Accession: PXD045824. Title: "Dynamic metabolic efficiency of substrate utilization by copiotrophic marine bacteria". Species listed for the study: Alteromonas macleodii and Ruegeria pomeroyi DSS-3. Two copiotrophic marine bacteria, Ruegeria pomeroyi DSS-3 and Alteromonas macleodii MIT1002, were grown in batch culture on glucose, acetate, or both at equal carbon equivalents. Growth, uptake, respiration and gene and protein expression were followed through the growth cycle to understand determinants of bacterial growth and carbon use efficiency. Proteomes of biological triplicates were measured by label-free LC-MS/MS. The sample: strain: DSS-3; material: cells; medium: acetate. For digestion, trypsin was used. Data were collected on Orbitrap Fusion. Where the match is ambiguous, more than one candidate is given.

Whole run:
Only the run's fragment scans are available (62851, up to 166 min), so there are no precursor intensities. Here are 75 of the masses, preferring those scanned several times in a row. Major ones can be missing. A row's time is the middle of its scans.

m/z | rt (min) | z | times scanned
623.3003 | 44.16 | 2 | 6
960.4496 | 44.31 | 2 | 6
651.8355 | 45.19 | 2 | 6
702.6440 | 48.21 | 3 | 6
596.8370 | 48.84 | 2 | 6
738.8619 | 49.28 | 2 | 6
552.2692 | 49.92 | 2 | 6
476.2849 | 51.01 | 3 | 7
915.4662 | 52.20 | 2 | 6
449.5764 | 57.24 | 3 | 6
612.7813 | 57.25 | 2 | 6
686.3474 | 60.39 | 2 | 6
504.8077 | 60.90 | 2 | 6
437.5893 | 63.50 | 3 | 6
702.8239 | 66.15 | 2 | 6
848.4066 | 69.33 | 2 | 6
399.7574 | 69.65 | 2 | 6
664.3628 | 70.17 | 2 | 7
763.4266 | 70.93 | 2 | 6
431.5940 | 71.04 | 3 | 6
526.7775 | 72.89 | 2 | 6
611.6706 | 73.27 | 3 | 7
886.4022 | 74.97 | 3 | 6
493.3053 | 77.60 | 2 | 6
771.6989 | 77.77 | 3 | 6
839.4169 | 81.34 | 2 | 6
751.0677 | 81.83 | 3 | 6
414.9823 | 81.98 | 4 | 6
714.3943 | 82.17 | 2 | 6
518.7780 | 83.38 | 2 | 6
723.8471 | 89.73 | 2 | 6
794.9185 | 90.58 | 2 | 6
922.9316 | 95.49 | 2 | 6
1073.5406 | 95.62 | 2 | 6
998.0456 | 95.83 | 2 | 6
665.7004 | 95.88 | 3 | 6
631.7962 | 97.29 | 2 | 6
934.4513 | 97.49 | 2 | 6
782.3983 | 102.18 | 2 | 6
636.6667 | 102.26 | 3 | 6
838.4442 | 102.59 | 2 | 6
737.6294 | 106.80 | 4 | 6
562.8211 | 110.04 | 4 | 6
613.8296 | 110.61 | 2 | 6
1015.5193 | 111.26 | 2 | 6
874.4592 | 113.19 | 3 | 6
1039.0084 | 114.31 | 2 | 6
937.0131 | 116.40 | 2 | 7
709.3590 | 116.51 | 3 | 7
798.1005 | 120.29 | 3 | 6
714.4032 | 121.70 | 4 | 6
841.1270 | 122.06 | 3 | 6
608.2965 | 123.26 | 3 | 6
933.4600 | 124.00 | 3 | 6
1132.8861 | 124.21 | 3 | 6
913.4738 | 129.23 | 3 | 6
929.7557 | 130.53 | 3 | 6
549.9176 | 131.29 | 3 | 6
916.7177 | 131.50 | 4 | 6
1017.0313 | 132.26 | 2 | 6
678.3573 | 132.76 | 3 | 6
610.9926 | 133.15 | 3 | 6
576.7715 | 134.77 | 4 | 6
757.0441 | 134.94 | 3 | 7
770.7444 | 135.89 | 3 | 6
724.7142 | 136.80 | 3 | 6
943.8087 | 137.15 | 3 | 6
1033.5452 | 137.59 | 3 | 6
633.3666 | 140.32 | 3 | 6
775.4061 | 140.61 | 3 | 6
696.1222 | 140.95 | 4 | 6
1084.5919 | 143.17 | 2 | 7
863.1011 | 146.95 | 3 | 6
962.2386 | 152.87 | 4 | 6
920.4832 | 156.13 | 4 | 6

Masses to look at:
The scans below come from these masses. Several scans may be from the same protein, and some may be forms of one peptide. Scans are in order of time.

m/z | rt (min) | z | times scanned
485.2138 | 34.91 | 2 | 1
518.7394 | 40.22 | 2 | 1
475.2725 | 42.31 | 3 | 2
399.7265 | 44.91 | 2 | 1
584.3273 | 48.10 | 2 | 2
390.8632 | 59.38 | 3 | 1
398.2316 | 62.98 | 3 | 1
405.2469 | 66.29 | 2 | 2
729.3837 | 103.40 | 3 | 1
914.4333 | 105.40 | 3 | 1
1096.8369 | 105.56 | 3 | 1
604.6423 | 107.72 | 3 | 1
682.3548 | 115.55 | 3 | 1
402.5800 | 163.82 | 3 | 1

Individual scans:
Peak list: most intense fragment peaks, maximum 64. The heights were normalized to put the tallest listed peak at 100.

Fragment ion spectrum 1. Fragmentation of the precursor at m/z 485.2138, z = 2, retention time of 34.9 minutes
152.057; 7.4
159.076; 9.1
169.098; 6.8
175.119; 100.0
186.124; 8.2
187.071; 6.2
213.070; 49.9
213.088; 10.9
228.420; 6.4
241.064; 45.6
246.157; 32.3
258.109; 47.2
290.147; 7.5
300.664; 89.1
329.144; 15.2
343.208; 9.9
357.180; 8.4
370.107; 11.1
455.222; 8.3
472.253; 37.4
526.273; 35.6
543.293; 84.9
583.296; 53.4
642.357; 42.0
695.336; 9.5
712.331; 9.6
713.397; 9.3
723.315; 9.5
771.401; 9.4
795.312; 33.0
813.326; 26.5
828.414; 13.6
Interpreted peaks: nothing assigned
Top hit: unidentified

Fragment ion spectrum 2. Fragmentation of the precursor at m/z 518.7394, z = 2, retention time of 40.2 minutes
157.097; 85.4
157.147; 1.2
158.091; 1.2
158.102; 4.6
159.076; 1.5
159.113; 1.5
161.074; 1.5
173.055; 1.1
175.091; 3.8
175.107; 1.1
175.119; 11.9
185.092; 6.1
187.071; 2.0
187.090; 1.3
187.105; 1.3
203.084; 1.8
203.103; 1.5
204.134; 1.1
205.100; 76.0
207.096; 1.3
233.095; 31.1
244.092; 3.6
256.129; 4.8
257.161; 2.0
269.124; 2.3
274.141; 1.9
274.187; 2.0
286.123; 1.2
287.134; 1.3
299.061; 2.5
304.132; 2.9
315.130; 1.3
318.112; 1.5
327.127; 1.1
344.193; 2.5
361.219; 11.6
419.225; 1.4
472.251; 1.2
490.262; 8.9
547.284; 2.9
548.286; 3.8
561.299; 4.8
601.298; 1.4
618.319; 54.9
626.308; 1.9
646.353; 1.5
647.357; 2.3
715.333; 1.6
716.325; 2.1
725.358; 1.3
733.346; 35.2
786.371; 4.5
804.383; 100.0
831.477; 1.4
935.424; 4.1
Interpreted peaks: y1-NH3 at 158.09, AD-CO internal at 159.08, SV-CO internal at 159.11, DG internal at 173.06, MA-CO internal at 175.09, y1 at 175.12, AD internal at 187.07, SV internal at 187.11, MA internal at 203.08, a2 at 205.10, b2 at 233.10, ADG internal at 244.09, y2-NH3 at 257.16, y2 at 274.19, b3-H2O at 286.12, b3 at 304.13, ADGA internal at 315.13, MAD internal at 318.11, y3-NH3 at 344.19, y3 at 361.22, y4-H2O at 472.25, y4 at 490.26, y5 at 561.30, y6-NH3 at 601.30, y6 at 618.32, y7-H2O at 715.33, y7-NH3 at 716.33, y7 at 733.35, y8-H2O at 786.37, y8 at 804.38, y9 at 935.42
Top hit: TMADGAESVR, 0.99

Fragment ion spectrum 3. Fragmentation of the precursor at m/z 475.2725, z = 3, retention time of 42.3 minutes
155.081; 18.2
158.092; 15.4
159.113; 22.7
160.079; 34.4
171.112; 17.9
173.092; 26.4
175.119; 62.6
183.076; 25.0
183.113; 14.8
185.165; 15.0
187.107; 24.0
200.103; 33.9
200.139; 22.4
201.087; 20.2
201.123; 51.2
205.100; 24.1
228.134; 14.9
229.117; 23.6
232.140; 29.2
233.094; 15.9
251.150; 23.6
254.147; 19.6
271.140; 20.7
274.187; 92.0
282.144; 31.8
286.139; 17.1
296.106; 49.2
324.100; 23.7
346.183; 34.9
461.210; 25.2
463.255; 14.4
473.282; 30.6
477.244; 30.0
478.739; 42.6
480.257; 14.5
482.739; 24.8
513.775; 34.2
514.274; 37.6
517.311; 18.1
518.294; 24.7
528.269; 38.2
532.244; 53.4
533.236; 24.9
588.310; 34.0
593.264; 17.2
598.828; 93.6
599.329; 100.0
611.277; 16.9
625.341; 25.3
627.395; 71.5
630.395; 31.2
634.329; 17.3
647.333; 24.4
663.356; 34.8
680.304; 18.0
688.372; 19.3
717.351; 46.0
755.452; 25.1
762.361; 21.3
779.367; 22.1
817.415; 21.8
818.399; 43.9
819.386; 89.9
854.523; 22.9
Interpreted peaks: a2 at 173.09, b2-H2O at 183.08, y2-H2O at 200.14, b2 at 201.09, y2-NH3 at 201.12, b3-H2O at 282.14, y6 at 627.40, y7 at 755.45, y8 at 854.52
Top hit: EAVAAQVQPVRGAK, 0.90

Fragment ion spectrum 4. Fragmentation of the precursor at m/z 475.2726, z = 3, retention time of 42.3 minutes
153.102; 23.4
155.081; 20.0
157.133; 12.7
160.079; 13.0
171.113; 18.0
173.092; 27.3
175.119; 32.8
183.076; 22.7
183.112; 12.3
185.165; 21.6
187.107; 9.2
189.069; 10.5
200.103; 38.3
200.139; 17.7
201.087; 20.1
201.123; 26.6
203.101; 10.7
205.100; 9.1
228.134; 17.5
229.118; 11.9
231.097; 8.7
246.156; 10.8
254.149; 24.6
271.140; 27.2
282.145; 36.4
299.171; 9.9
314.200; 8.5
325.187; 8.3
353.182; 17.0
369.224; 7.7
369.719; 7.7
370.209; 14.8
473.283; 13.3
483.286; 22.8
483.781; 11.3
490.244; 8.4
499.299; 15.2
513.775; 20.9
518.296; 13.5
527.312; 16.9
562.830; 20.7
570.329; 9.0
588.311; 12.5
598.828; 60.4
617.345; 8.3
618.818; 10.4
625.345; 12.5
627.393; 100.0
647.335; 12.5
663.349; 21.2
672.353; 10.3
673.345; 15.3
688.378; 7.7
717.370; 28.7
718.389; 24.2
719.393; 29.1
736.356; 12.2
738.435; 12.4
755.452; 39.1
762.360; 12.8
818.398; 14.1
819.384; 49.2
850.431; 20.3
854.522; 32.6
The same precursor as scan 3 and at about the same time. The peaks in common include scan 3's b2, y6, y7 and y8.
Interpreted peaks: a2 at 173.09, b2-H2O at 183.08, y2-H2O at 200.14, b2 at 201.09, y2-NH3 at 201.12, AAQ internal at 271.14, b3-H2O at 282.15, AQV internal at 299.17, y6^2 at 314.20, VQP internal at 325.19, b4-H2O at 353.18, y7-NH3^2 at 369.72, VAAQ internal at 370.21, y10^2 at 527.31, y11^2 at 562.83, y6 at 627.39, y7 at 755.45, y8 at 854.52
Top hit: EAVAAQVQPVRGAK, 0.90

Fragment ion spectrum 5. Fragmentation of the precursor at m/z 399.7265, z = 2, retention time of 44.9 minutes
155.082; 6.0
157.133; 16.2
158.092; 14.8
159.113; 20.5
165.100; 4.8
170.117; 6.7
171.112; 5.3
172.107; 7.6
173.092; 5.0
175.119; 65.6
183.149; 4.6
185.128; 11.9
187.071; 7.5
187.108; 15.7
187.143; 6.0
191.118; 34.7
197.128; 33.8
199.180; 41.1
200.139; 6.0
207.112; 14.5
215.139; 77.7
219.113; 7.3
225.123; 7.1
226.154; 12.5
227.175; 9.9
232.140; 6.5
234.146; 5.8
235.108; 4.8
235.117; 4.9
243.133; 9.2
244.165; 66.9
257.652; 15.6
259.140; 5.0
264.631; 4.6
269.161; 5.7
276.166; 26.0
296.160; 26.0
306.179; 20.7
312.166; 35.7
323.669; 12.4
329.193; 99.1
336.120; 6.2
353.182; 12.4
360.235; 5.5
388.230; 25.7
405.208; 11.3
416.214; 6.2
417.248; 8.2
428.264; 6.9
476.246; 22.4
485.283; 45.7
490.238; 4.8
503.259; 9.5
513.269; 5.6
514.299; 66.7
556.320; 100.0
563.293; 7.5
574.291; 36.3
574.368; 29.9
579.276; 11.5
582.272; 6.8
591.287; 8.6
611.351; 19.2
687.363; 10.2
Interpreted peaks: PG internal at 155.08, IA-CO internal at 157.13, y1-NH3 at 158.09, y1 at 175.12, IA internal at 185.13, VP internal at 197.13, a2 at 215.14, b2-H2O at 225.12, y2 at 232.14, b2 at 243.13, b3-H2O at 296.16, y3-NH3 at 312.17, y3 at 329.19, b4-H2O at 353.18, y4 at 428.26, y5 at 485.28, y6 at 556.32
Top hit: EIAGVPGR, 0.99
Likely co-fragmented peptide: AFRDTMAETR, 3+, precursor 399.86. Ions: b2 at 219.11, y2 at 276.17, y3 at 405.21, y4 at 476.25, b4 at 490.24, b5 at 591.29

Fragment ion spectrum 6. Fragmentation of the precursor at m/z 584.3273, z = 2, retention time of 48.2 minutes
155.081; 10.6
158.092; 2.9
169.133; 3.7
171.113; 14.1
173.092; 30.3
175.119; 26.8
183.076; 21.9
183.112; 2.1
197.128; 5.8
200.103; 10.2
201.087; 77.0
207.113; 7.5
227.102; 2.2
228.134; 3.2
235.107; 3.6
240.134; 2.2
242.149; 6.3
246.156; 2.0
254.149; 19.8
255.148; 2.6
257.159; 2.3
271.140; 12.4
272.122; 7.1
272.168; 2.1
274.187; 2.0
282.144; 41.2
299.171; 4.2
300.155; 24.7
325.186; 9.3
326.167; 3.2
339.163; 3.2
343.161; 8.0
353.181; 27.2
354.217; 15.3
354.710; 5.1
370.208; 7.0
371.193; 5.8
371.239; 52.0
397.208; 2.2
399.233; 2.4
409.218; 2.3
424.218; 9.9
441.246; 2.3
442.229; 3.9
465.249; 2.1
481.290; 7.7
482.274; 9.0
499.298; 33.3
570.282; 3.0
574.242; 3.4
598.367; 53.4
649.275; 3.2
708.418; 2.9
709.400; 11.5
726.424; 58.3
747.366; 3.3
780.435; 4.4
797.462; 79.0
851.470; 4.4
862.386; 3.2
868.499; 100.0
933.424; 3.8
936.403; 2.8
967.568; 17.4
Compared with scan 3, this peptide measures about 256.16 Da lighter. The peaks in common include scan 3's b2. Moved by the same mass: scan 3's y6 to 371.24 (y3 here), y7 to 499.30 (y4 here), y8 to 598.37 (y5 here).
Interpreted peaks: y1-NH3 at 158.09, PV-CO internal at 169.13, AV internal at 171.11, a2 at 173.09, y1 at 175.12, b2-H2O at 183.08, PV internal at 197.13, AQ internal at 200.10, b2 at 201.09, QV internal at 228.13, AVA internal at 242.15, y2-NH3 at 257.16, AAQ internal at 271.14, y2 at 274.19, b3-H2O at 282.14, AQV internal at 299.17, b3 at 300.16, VQP internal at 325.19, b4-H2O at 353.18, y3-NH3 at 354.22, VAAQ internal at 370.21, b4 at 371.19, y3 at 371.24, y7^2 at 399.23, b5-H2O at 424.22, b5 at 442.23, y4-H2O at 481.29, y4-NH3 at 482.27, y4 at 499.30, b6 at 570.28, y5 at 598.37, y6-NH3 at 709.40, y6 at 726.42, y7-NH3 at 780.44, y7 at 797.46, y8-NH3 at 851.47, y8 at 868.50, y9 at 967.57
Top hit: EAVAAQVQPVR, 0.99

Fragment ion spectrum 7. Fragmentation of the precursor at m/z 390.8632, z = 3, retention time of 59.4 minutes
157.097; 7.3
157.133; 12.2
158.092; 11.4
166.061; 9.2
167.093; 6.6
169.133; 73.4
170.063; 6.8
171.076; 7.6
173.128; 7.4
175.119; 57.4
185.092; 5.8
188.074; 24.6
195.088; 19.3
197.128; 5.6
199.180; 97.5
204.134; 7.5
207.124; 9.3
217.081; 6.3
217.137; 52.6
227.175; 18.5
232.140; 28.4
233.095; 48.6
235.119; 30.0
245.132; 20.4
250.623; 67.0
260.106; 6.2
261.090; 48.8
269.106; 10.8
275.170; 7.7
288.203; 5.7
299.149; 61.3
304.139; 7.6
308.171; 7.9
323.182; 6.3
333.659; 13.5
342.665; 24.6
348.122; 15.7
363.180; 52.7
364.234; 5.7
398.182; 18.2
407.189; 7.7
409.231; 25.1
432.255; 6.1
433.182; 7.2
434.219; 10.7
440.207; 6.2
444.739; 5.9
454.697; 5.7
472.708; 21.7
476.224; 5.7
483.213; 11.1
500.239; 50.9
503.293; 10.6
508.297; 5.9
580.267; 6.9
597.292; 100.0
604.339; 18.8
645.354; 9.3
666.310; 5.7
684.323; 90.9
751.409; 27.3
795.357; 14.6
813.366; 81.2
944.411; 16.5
Interpreted peaks: SP-CO internal at 157.10, y1-NH3 at 158.09, y1 at 175.12, SP internal at 185.09, a2 at 199.18, PH-CO internal at 207.12, ES internal at 217.08, LM-CO internal at 217.14, b2 at 227.18, y2 at 232.14, ME-CO internal at 233.10, PH internal at 235.12, LM internal at 245.13, y4^2 at 250.62, ME internal at 261.09, HM internal at 269.11, y5^2 at 299.15, y6-H2O^2 at 333.66, y6^2 at 342.67, MES internal at 348.12, y3 at 363.18, y7-H2O^2 at 398.18, y7^2 at 407.19, y8^2 at 472.71, y4-NH3 at 483.21, y4 at 500.24, y5-NH3 at 580.27, y5 at 597.29, y6-H2O at 666.31, y6 at 684.32, y7-H2O at 795.36, y7 at 813.37, y8 at 944.41
Top hit: ILMESPHMGR, 0.99

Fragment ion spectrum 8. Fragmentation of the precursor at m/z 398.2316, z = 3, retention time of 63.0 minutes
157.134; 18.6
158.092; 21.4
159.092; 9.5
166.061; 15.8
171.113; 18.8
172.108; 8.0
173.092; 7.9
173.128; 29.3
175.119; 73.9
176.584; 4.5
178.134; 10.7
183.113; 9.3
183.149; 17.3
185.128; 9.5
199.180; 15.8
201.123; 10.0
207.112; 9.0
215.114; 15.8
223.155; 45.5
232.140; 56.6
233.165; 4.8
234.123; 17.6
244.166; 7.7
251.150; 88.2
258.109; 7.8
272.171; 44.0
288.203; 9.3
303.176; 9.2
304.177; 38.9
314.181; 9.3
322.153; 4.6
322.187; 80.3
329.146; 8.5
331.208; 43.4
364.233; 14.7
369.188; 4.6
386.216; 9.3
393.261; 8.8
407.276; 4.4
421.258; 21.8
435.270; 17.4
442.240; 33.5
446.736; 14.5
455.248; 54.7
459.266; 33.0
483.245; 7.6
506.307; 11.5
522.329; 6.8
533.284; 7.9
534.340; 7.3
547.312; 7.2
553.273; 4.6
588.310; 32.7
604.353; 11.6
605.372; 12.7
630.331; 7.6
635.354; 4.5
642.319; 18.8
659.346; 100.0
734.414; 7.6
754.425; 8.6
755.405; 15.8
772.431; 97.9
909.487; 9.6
Interpreted peaks: AL-CO internal at 157.13, y1-NH3 at 158.09, b2 at 171.11, y1 at 175.12, AL internal at 185.13, y2-NH3 at 215.11, LH-CO internal at 223.16, y2 at 232.14, LH internal at 251.15, EQ internal at 258.11, y3-NH3 at 314.18, ALH internal at 322.19, AEQ internal at 329.15, y3 at 331.21, LHL internal at 364.23, a4 at 393.26, b4 at 421.26, ALHL internal at 435.27, y4-NH3 at 442.24, y8-NH3^2 at 446.74, y8^2 at 455.25, y4 at 459.27, b5 at 534.34, y10^2 at 547.31, y5 at 588.31, b6 at 605.37, y6-NH3 at 642.32, y6 at 659.35, b7 at 734.41, y7-H2O at 754.43, y7-NH3 at 755.41, y7 at 772.43, y8 at 909.49
Top hit: VALHLAEQVGR, 0.99

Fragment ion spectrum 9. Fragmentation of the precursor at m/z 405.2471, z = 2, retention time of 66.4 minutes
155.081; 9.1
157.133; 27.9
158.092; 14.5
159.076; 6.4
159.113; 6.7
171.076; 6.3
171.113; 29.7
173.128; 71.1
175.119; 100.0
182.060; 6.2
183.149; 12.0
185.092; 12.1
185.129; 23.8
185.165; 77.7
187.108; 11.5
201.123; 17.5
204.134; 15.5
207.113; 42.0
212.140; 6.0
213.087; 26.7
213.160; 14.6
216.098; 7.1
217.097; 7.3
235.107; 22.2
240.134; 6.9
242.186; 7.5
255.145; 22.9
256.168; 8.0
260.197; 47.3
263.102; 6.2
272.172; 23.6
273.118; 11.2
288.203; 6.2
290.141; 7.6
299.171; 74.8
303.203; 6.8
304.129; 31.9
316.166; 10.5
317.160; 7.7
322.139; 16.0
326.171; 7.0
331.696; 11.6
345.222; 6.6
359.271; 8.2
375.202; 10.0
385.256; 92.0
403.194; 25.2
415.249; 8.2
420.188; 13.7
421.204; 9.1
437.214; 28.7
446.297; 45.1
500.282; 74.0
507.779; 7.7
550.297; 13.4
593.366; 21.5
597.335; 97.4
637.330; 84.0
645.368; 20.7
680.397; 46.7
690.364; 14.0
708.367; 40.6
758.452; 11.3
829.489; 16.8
Interpreted peaks: y1-NH3 at 158.09, y1 at 175.12, a2 at 185.17, b2 at 213.16, y2-NH3 at 255.15, y2 at 272.17, y5^2 at 299.17, PDL internal at 326.17, y3 at 385.26, y4 at 500.28, y5 at 597.34
Top hit: LVPDLPR, 0.99
Likely co-fragmented peptide: GASFSVLK, 2+, precursor 404.73. Ions: b3 at 216.10, y2 at 260.20, y4 at 446.30, y5 at 593.37, y6 at 680.40

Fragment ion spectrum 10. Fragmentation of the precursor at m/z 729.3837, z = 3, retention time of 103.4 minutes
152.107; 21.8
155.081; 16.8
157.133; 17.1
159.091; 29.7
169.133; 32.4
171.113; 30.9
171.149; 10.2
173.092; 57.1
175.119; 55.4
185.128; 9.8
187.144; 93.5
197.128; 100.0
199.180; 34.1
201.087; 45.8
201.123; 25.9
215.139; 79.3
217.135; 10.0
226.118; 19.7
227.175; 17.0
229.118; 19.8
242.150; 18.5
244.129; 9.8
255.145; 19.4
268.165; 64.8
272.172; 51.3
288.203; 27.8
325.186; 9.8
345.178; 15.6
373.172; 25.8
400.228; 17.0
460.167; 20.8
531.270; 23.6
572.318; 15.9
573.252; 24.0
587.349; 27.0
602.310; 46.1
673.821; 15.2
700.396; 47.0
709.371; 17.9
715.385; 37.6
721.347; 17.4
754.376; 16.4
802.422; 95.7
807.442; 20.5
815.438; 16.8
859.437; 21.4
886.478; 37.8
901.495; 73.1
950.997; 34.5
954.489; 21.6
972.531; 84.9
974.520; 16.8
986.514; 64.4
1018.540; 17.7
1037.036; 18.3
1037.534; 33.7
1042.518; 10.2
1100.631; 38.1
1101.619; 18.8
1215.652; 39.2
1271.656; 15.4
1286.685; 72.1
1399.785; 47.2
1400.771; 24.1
Interpreted peaks: nothing assigned
Top hit: unknown

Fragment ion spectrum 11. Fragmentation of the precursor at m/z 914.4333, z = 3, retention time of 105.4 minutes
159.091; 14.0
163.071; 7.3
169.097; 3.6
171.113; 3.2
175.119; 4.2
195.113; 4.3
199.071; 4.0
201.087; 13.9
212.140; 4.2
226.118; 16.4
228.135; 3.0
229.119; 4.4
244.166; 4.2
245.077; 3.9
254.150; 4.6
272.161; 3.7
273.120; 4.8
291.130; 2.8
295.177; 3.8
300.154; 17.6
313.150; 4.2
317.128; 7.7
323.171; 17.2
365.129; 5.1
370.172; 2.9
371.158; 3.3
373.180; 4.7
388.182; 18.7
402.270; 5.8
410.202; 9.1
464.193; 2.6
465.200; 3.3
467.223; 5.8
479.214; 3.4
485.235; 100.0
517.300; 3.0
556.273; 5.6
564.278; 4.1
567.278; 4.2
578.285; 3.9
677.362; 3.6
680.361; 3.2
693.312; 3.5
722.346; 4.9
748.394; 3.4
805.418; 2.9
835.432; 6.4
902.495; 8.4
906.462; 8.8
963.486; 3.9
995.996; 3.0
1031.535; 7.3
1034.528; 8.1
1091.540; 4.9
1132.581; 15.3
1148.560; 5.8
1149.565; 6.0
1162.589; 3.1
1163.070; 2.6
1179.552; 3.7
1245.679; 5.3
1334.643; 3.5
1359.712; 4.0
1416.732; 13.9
Interpreted peaks: imm W at 159.09, y2 at 163.07, AP internal at 169.10, GL internal at 171.11, PP internal at 195.11, PQ internal at 226.12, a3 at 228.14, LD internal at 229.12, DE internal at 245.08, y3-H2O at 273.12, y3 at 291.13, PQS internal at 313.15, PPQ internal at 323.17, y4-H2O at 370.17, y4-NH3 at 371.16, y4 at 388.18, PPQS internal at 410.20, y5-H2O at 467.22, ETTF internal at 479.21, y5 at 485.24, y6 at 556.27, PVTHE internal at 564.28, PVTHEL internal at 677.36, b7 at 722.35, b8 at 835.43, b9 at 906.46, b10 at 963.49, b11 at 1034.53, b12 at 1091.54, b13 at 1148.56, b13 M+1 at 1149.57, b14 at 1334.64
Top hit: SAPVTHELAGAGGWSGLDETTFAPPQSG isolated at M+1, 0.90

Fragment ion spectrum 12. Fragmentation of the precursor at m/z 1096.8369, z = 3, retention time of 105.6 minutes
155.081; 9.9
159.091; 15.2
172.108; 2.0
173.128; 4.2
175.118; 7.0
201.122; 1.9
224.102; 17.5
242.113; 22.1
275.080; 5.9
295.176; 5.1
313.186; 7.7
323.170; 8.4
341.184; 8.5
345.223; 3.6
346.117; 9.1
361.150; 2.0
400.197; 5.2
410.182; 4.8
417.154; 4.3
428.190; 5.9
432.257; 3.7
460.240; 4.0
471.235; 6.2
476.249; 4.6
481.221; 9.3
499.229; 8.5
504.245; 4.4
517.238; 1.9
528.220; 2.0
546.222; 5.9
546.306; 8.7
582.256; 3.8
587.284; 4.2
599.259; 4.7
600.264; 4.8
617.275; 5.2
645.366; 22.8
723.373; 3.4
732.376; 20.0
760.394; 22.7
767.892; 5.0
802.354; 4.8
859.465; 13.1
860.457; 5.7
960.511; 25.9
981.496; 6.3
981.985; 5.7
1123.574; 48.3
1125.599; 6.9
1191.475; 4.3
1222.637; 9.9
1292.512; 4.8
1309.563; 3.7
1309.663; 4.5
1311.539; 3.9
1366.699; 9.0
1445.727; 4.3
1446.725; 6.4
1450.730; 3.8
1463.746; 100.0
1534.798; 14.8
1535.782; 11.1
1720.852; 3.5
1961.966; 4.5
Interpreted peaks: PG internal at 155.08, imm W at 159.09, a2 at 173.13, y1 at 175.12, b2 at 201.12, PGS-H2O internal at 224.10, PGS internal at 242.11, C[Carbamidomethyl]N internal at 275.08, PGSV internal at 341.18, y3 at 345.22, C[Carbamidomethyl]NA internal at 346.12, b3 at 361.15, C[Carbamidomethyl]NAA internal at 417.15, PGSW internal at 428.19, y4 at 432.26, PGSWA internal at 499.23, PGSVY internal at 504.25, b5-H2O at 528.22, y5 at 546.31, b6-H2O at 599.26, b6 at 617.28, y6 at 645.37, y14-H2O^2 at 723.37, y14^2 at 732.38, y7 at 760.39, y15^2 at 767.89, b8 at 802.35, y8 at 859.47, y9 at 960.51, y19^2 at 981.50, y10 at 1123.57, y11 at 1222.64, y12 at 1309.66, y13 at 1366.70, y14-H2O at 1445.73, y14-NH3 at 1446.73, y14 at 1463.75, y15 at 1534.80, y16 at 1720.85, y19 at 1961.97
Top hit: TVC[Carbamidomethyl]NAAGQC[Carbamidomethyl]YTTPGSWAPGSVYTVDVNSGLR, 0.99

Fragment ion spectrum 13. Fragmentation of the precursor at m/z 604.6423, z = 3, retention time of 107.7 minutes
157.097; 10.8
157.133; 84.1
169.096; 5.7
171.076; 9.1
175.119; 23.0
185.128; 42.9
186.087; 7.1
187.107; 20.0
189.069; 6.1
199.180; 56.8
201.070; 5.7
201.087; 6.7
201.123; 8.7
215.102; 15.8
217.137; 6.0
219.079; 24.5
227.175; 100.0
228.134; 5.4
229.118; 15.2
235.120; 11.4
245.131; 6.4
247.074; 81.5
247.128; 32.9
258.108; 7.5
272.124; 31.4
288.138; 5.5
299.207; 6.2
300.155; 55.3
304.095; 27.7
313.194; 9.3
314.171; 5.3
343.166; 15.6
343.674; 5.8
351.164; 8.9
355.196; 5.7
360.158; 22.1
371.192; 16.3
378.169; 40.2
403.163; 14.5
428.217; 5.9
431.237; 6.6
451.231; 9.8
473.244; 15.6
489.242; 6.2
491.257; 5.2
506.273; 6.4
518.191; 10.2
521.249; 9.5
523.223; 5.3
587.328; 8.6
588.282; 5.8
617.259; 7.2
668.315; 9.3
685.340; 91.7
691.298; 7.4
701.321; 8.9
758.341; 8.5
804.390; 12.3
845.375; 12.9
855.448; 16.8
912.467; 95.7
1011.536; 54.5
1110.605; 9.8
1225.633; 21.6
Interpreted peaks: GV internal at 157.10, a2 at 157.13, y1 at 175.12, b2 at 185.13, VD-CO internal at 187.11, MG internal at 189.07, LD-CO internal at 201.12, VD internal at 215.10, DM-CO internal at 219.08, GGI internal at 228.13, LD internal at 229.12, PH internal at 235.12, DM internal at 247.07, GVD internal at 272.12, MGV internal at 288.14, b3 at 300.16, DMG internal at 304.10, VDV internal at 314.17, LDM internal at 360.16, GVDV internal at 371.19, DMGV internal at 403.16, y3 at 451.23, y9^2 at 506.27, y4 at 588.28, y5-NH3 at 668.32, y5 at 685.34, y7 at 855.45, y8 at 912.47, y9 at 1011.54, y10 at 1110.61, y11 at 1225.63
Top hit: ALDMGVDVVGGIPHFER, 0.99

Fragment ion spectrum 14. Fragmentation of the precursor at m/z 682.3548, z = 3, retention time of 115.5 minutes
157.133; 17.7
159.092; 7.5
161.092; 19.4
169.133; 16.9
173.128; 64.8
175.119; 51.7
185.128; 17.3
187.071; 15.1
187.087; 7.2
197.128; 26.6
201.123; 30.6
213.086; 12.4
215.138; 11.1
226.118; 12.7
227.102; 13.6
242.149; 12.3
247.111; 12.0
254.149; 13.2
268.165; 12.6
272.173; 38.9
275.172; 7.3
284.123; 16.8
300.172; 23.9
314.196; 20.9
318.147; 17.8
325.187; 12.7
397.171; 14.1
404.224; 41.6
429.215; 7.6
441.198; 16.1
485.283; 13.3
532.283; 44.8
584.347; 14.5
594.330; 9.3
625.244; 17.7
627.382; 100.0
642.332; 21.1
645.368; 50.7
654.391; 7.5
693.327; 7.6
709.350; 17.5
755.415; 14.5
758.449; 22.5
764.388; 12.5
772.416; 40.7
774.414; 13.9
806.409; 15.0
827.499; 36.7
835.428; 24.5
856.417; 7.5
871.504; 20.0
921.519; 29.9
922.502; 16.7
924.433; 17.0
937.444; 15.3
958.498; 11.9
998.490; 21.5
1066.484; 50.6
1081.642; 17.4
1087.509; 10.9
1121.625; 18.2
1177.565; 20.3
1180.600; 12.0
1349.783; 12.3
Interpreted peaks: a2 at 173.13, y1 at 175.12, b2 at 201.12, VPA internal at 268.17, PAD internal at 284.12, y4 at 404.22, PDEV internal at 441.20, y5 at 532.28, PADPDE internal at 625.24, y6 at 645.37, y7 at 758.45, y14-H2O^2 at 772.42, y8 at 921.52, b9 at 924.43, y10 at 1121.63
Top hit: TVPADPDEVSLYLLQGTAR, 0.90

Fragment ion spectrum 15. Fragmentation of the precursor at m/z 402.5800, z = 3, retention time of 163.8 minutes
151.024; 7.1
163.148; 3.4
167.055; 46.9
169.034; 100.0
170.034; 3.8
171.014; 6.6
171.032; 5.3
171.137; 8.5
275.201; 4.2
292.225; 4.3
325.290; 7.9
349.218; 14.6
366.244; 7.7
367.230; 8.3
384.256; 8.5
Interpreted peaks: b6^2 at 366.24
Top hit: VIKVKYDGGVK, 0.40

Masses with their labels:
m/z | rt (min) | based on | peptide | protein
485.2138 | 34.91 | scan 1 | not assigned | -
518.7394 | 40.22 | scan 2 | TMADGAESVR | Cytosine deaminase, putative (Q5LPP2)
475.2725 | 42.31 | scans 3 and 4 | EAVAAQVQPVRGAK | Uncharacterized protein (Q5LRP1)
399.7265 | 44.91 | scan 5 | EIAGVPGR | HutD family protein (Q5LRI1)
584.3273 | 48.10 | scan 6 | EAVAAQVQPVR | Uncharacterized protein (Q5LRP1)
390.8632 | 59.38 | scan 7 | ILMESPHMGR | MiaB-like tRNA modifying enzyme (Q5LX67)
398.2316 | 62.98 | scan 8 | VALHLAEQVGR | MiaB-like tRNA modifying enzyme (Q5LX67)
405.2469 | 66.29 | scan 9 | LVPDLPR | MiaB-like tRNA modifying enzyme (Q5LX67)
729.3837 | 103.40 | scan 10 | not assigned | -
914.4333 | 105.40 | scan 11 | SAPVTHELAGAGGWSGLDETTFAPPQSG isolated at M+1 | Cytosine deaminase, putative (Q5LPP2)
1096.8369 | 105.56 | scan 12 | TVC[Carbamidomethyl]NAAGQC[Carbamidomethyl]YTTPGSWAPGSVYTVDVNSGLR | Uncharacterized protein (Q5LRP1)
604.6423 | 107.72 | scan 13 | ALDMGVDVVGGIPHFER | Cytosine deaminase, putative (Q5LPP2)
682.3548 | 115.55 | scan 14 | TVPADPDEVSLYLLQGTAR | HutD family protein (Q5LRI1)
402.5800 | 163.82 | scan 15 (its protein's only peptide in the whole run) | VIKVKYDGGVK (only a guess) | f1pep, if the peptide is right (rests on one peptide)

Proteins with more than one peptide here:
- Scans 2, 11 and 13: 3 peptides of Cytosine deaminase, putative (SPO2806, Q5LPP2). These scans cover residues 168-194 and 403-430 of its 430 residues.
- Scans 3, 4, 6 and 12: 3 peptides of Uncharacterized protein (SPO2084, Q5LRP1). These scans cover residues 78-108 and 131-144 of its 171 residues.
- Scans 5 and 14: 2 peptides of HutD family protein (SPO2147, Q5LRI1). These scans cover residues 23-30 and 120-138 of its 174 residues.
- Scans 7, 8 and 9: 3 peptides of MiaB-like tRNA modifying enzyme (SPO0277, Q5LX67). These scans cover residues 216-222, 362-372 and 376-385 of its 418 residues.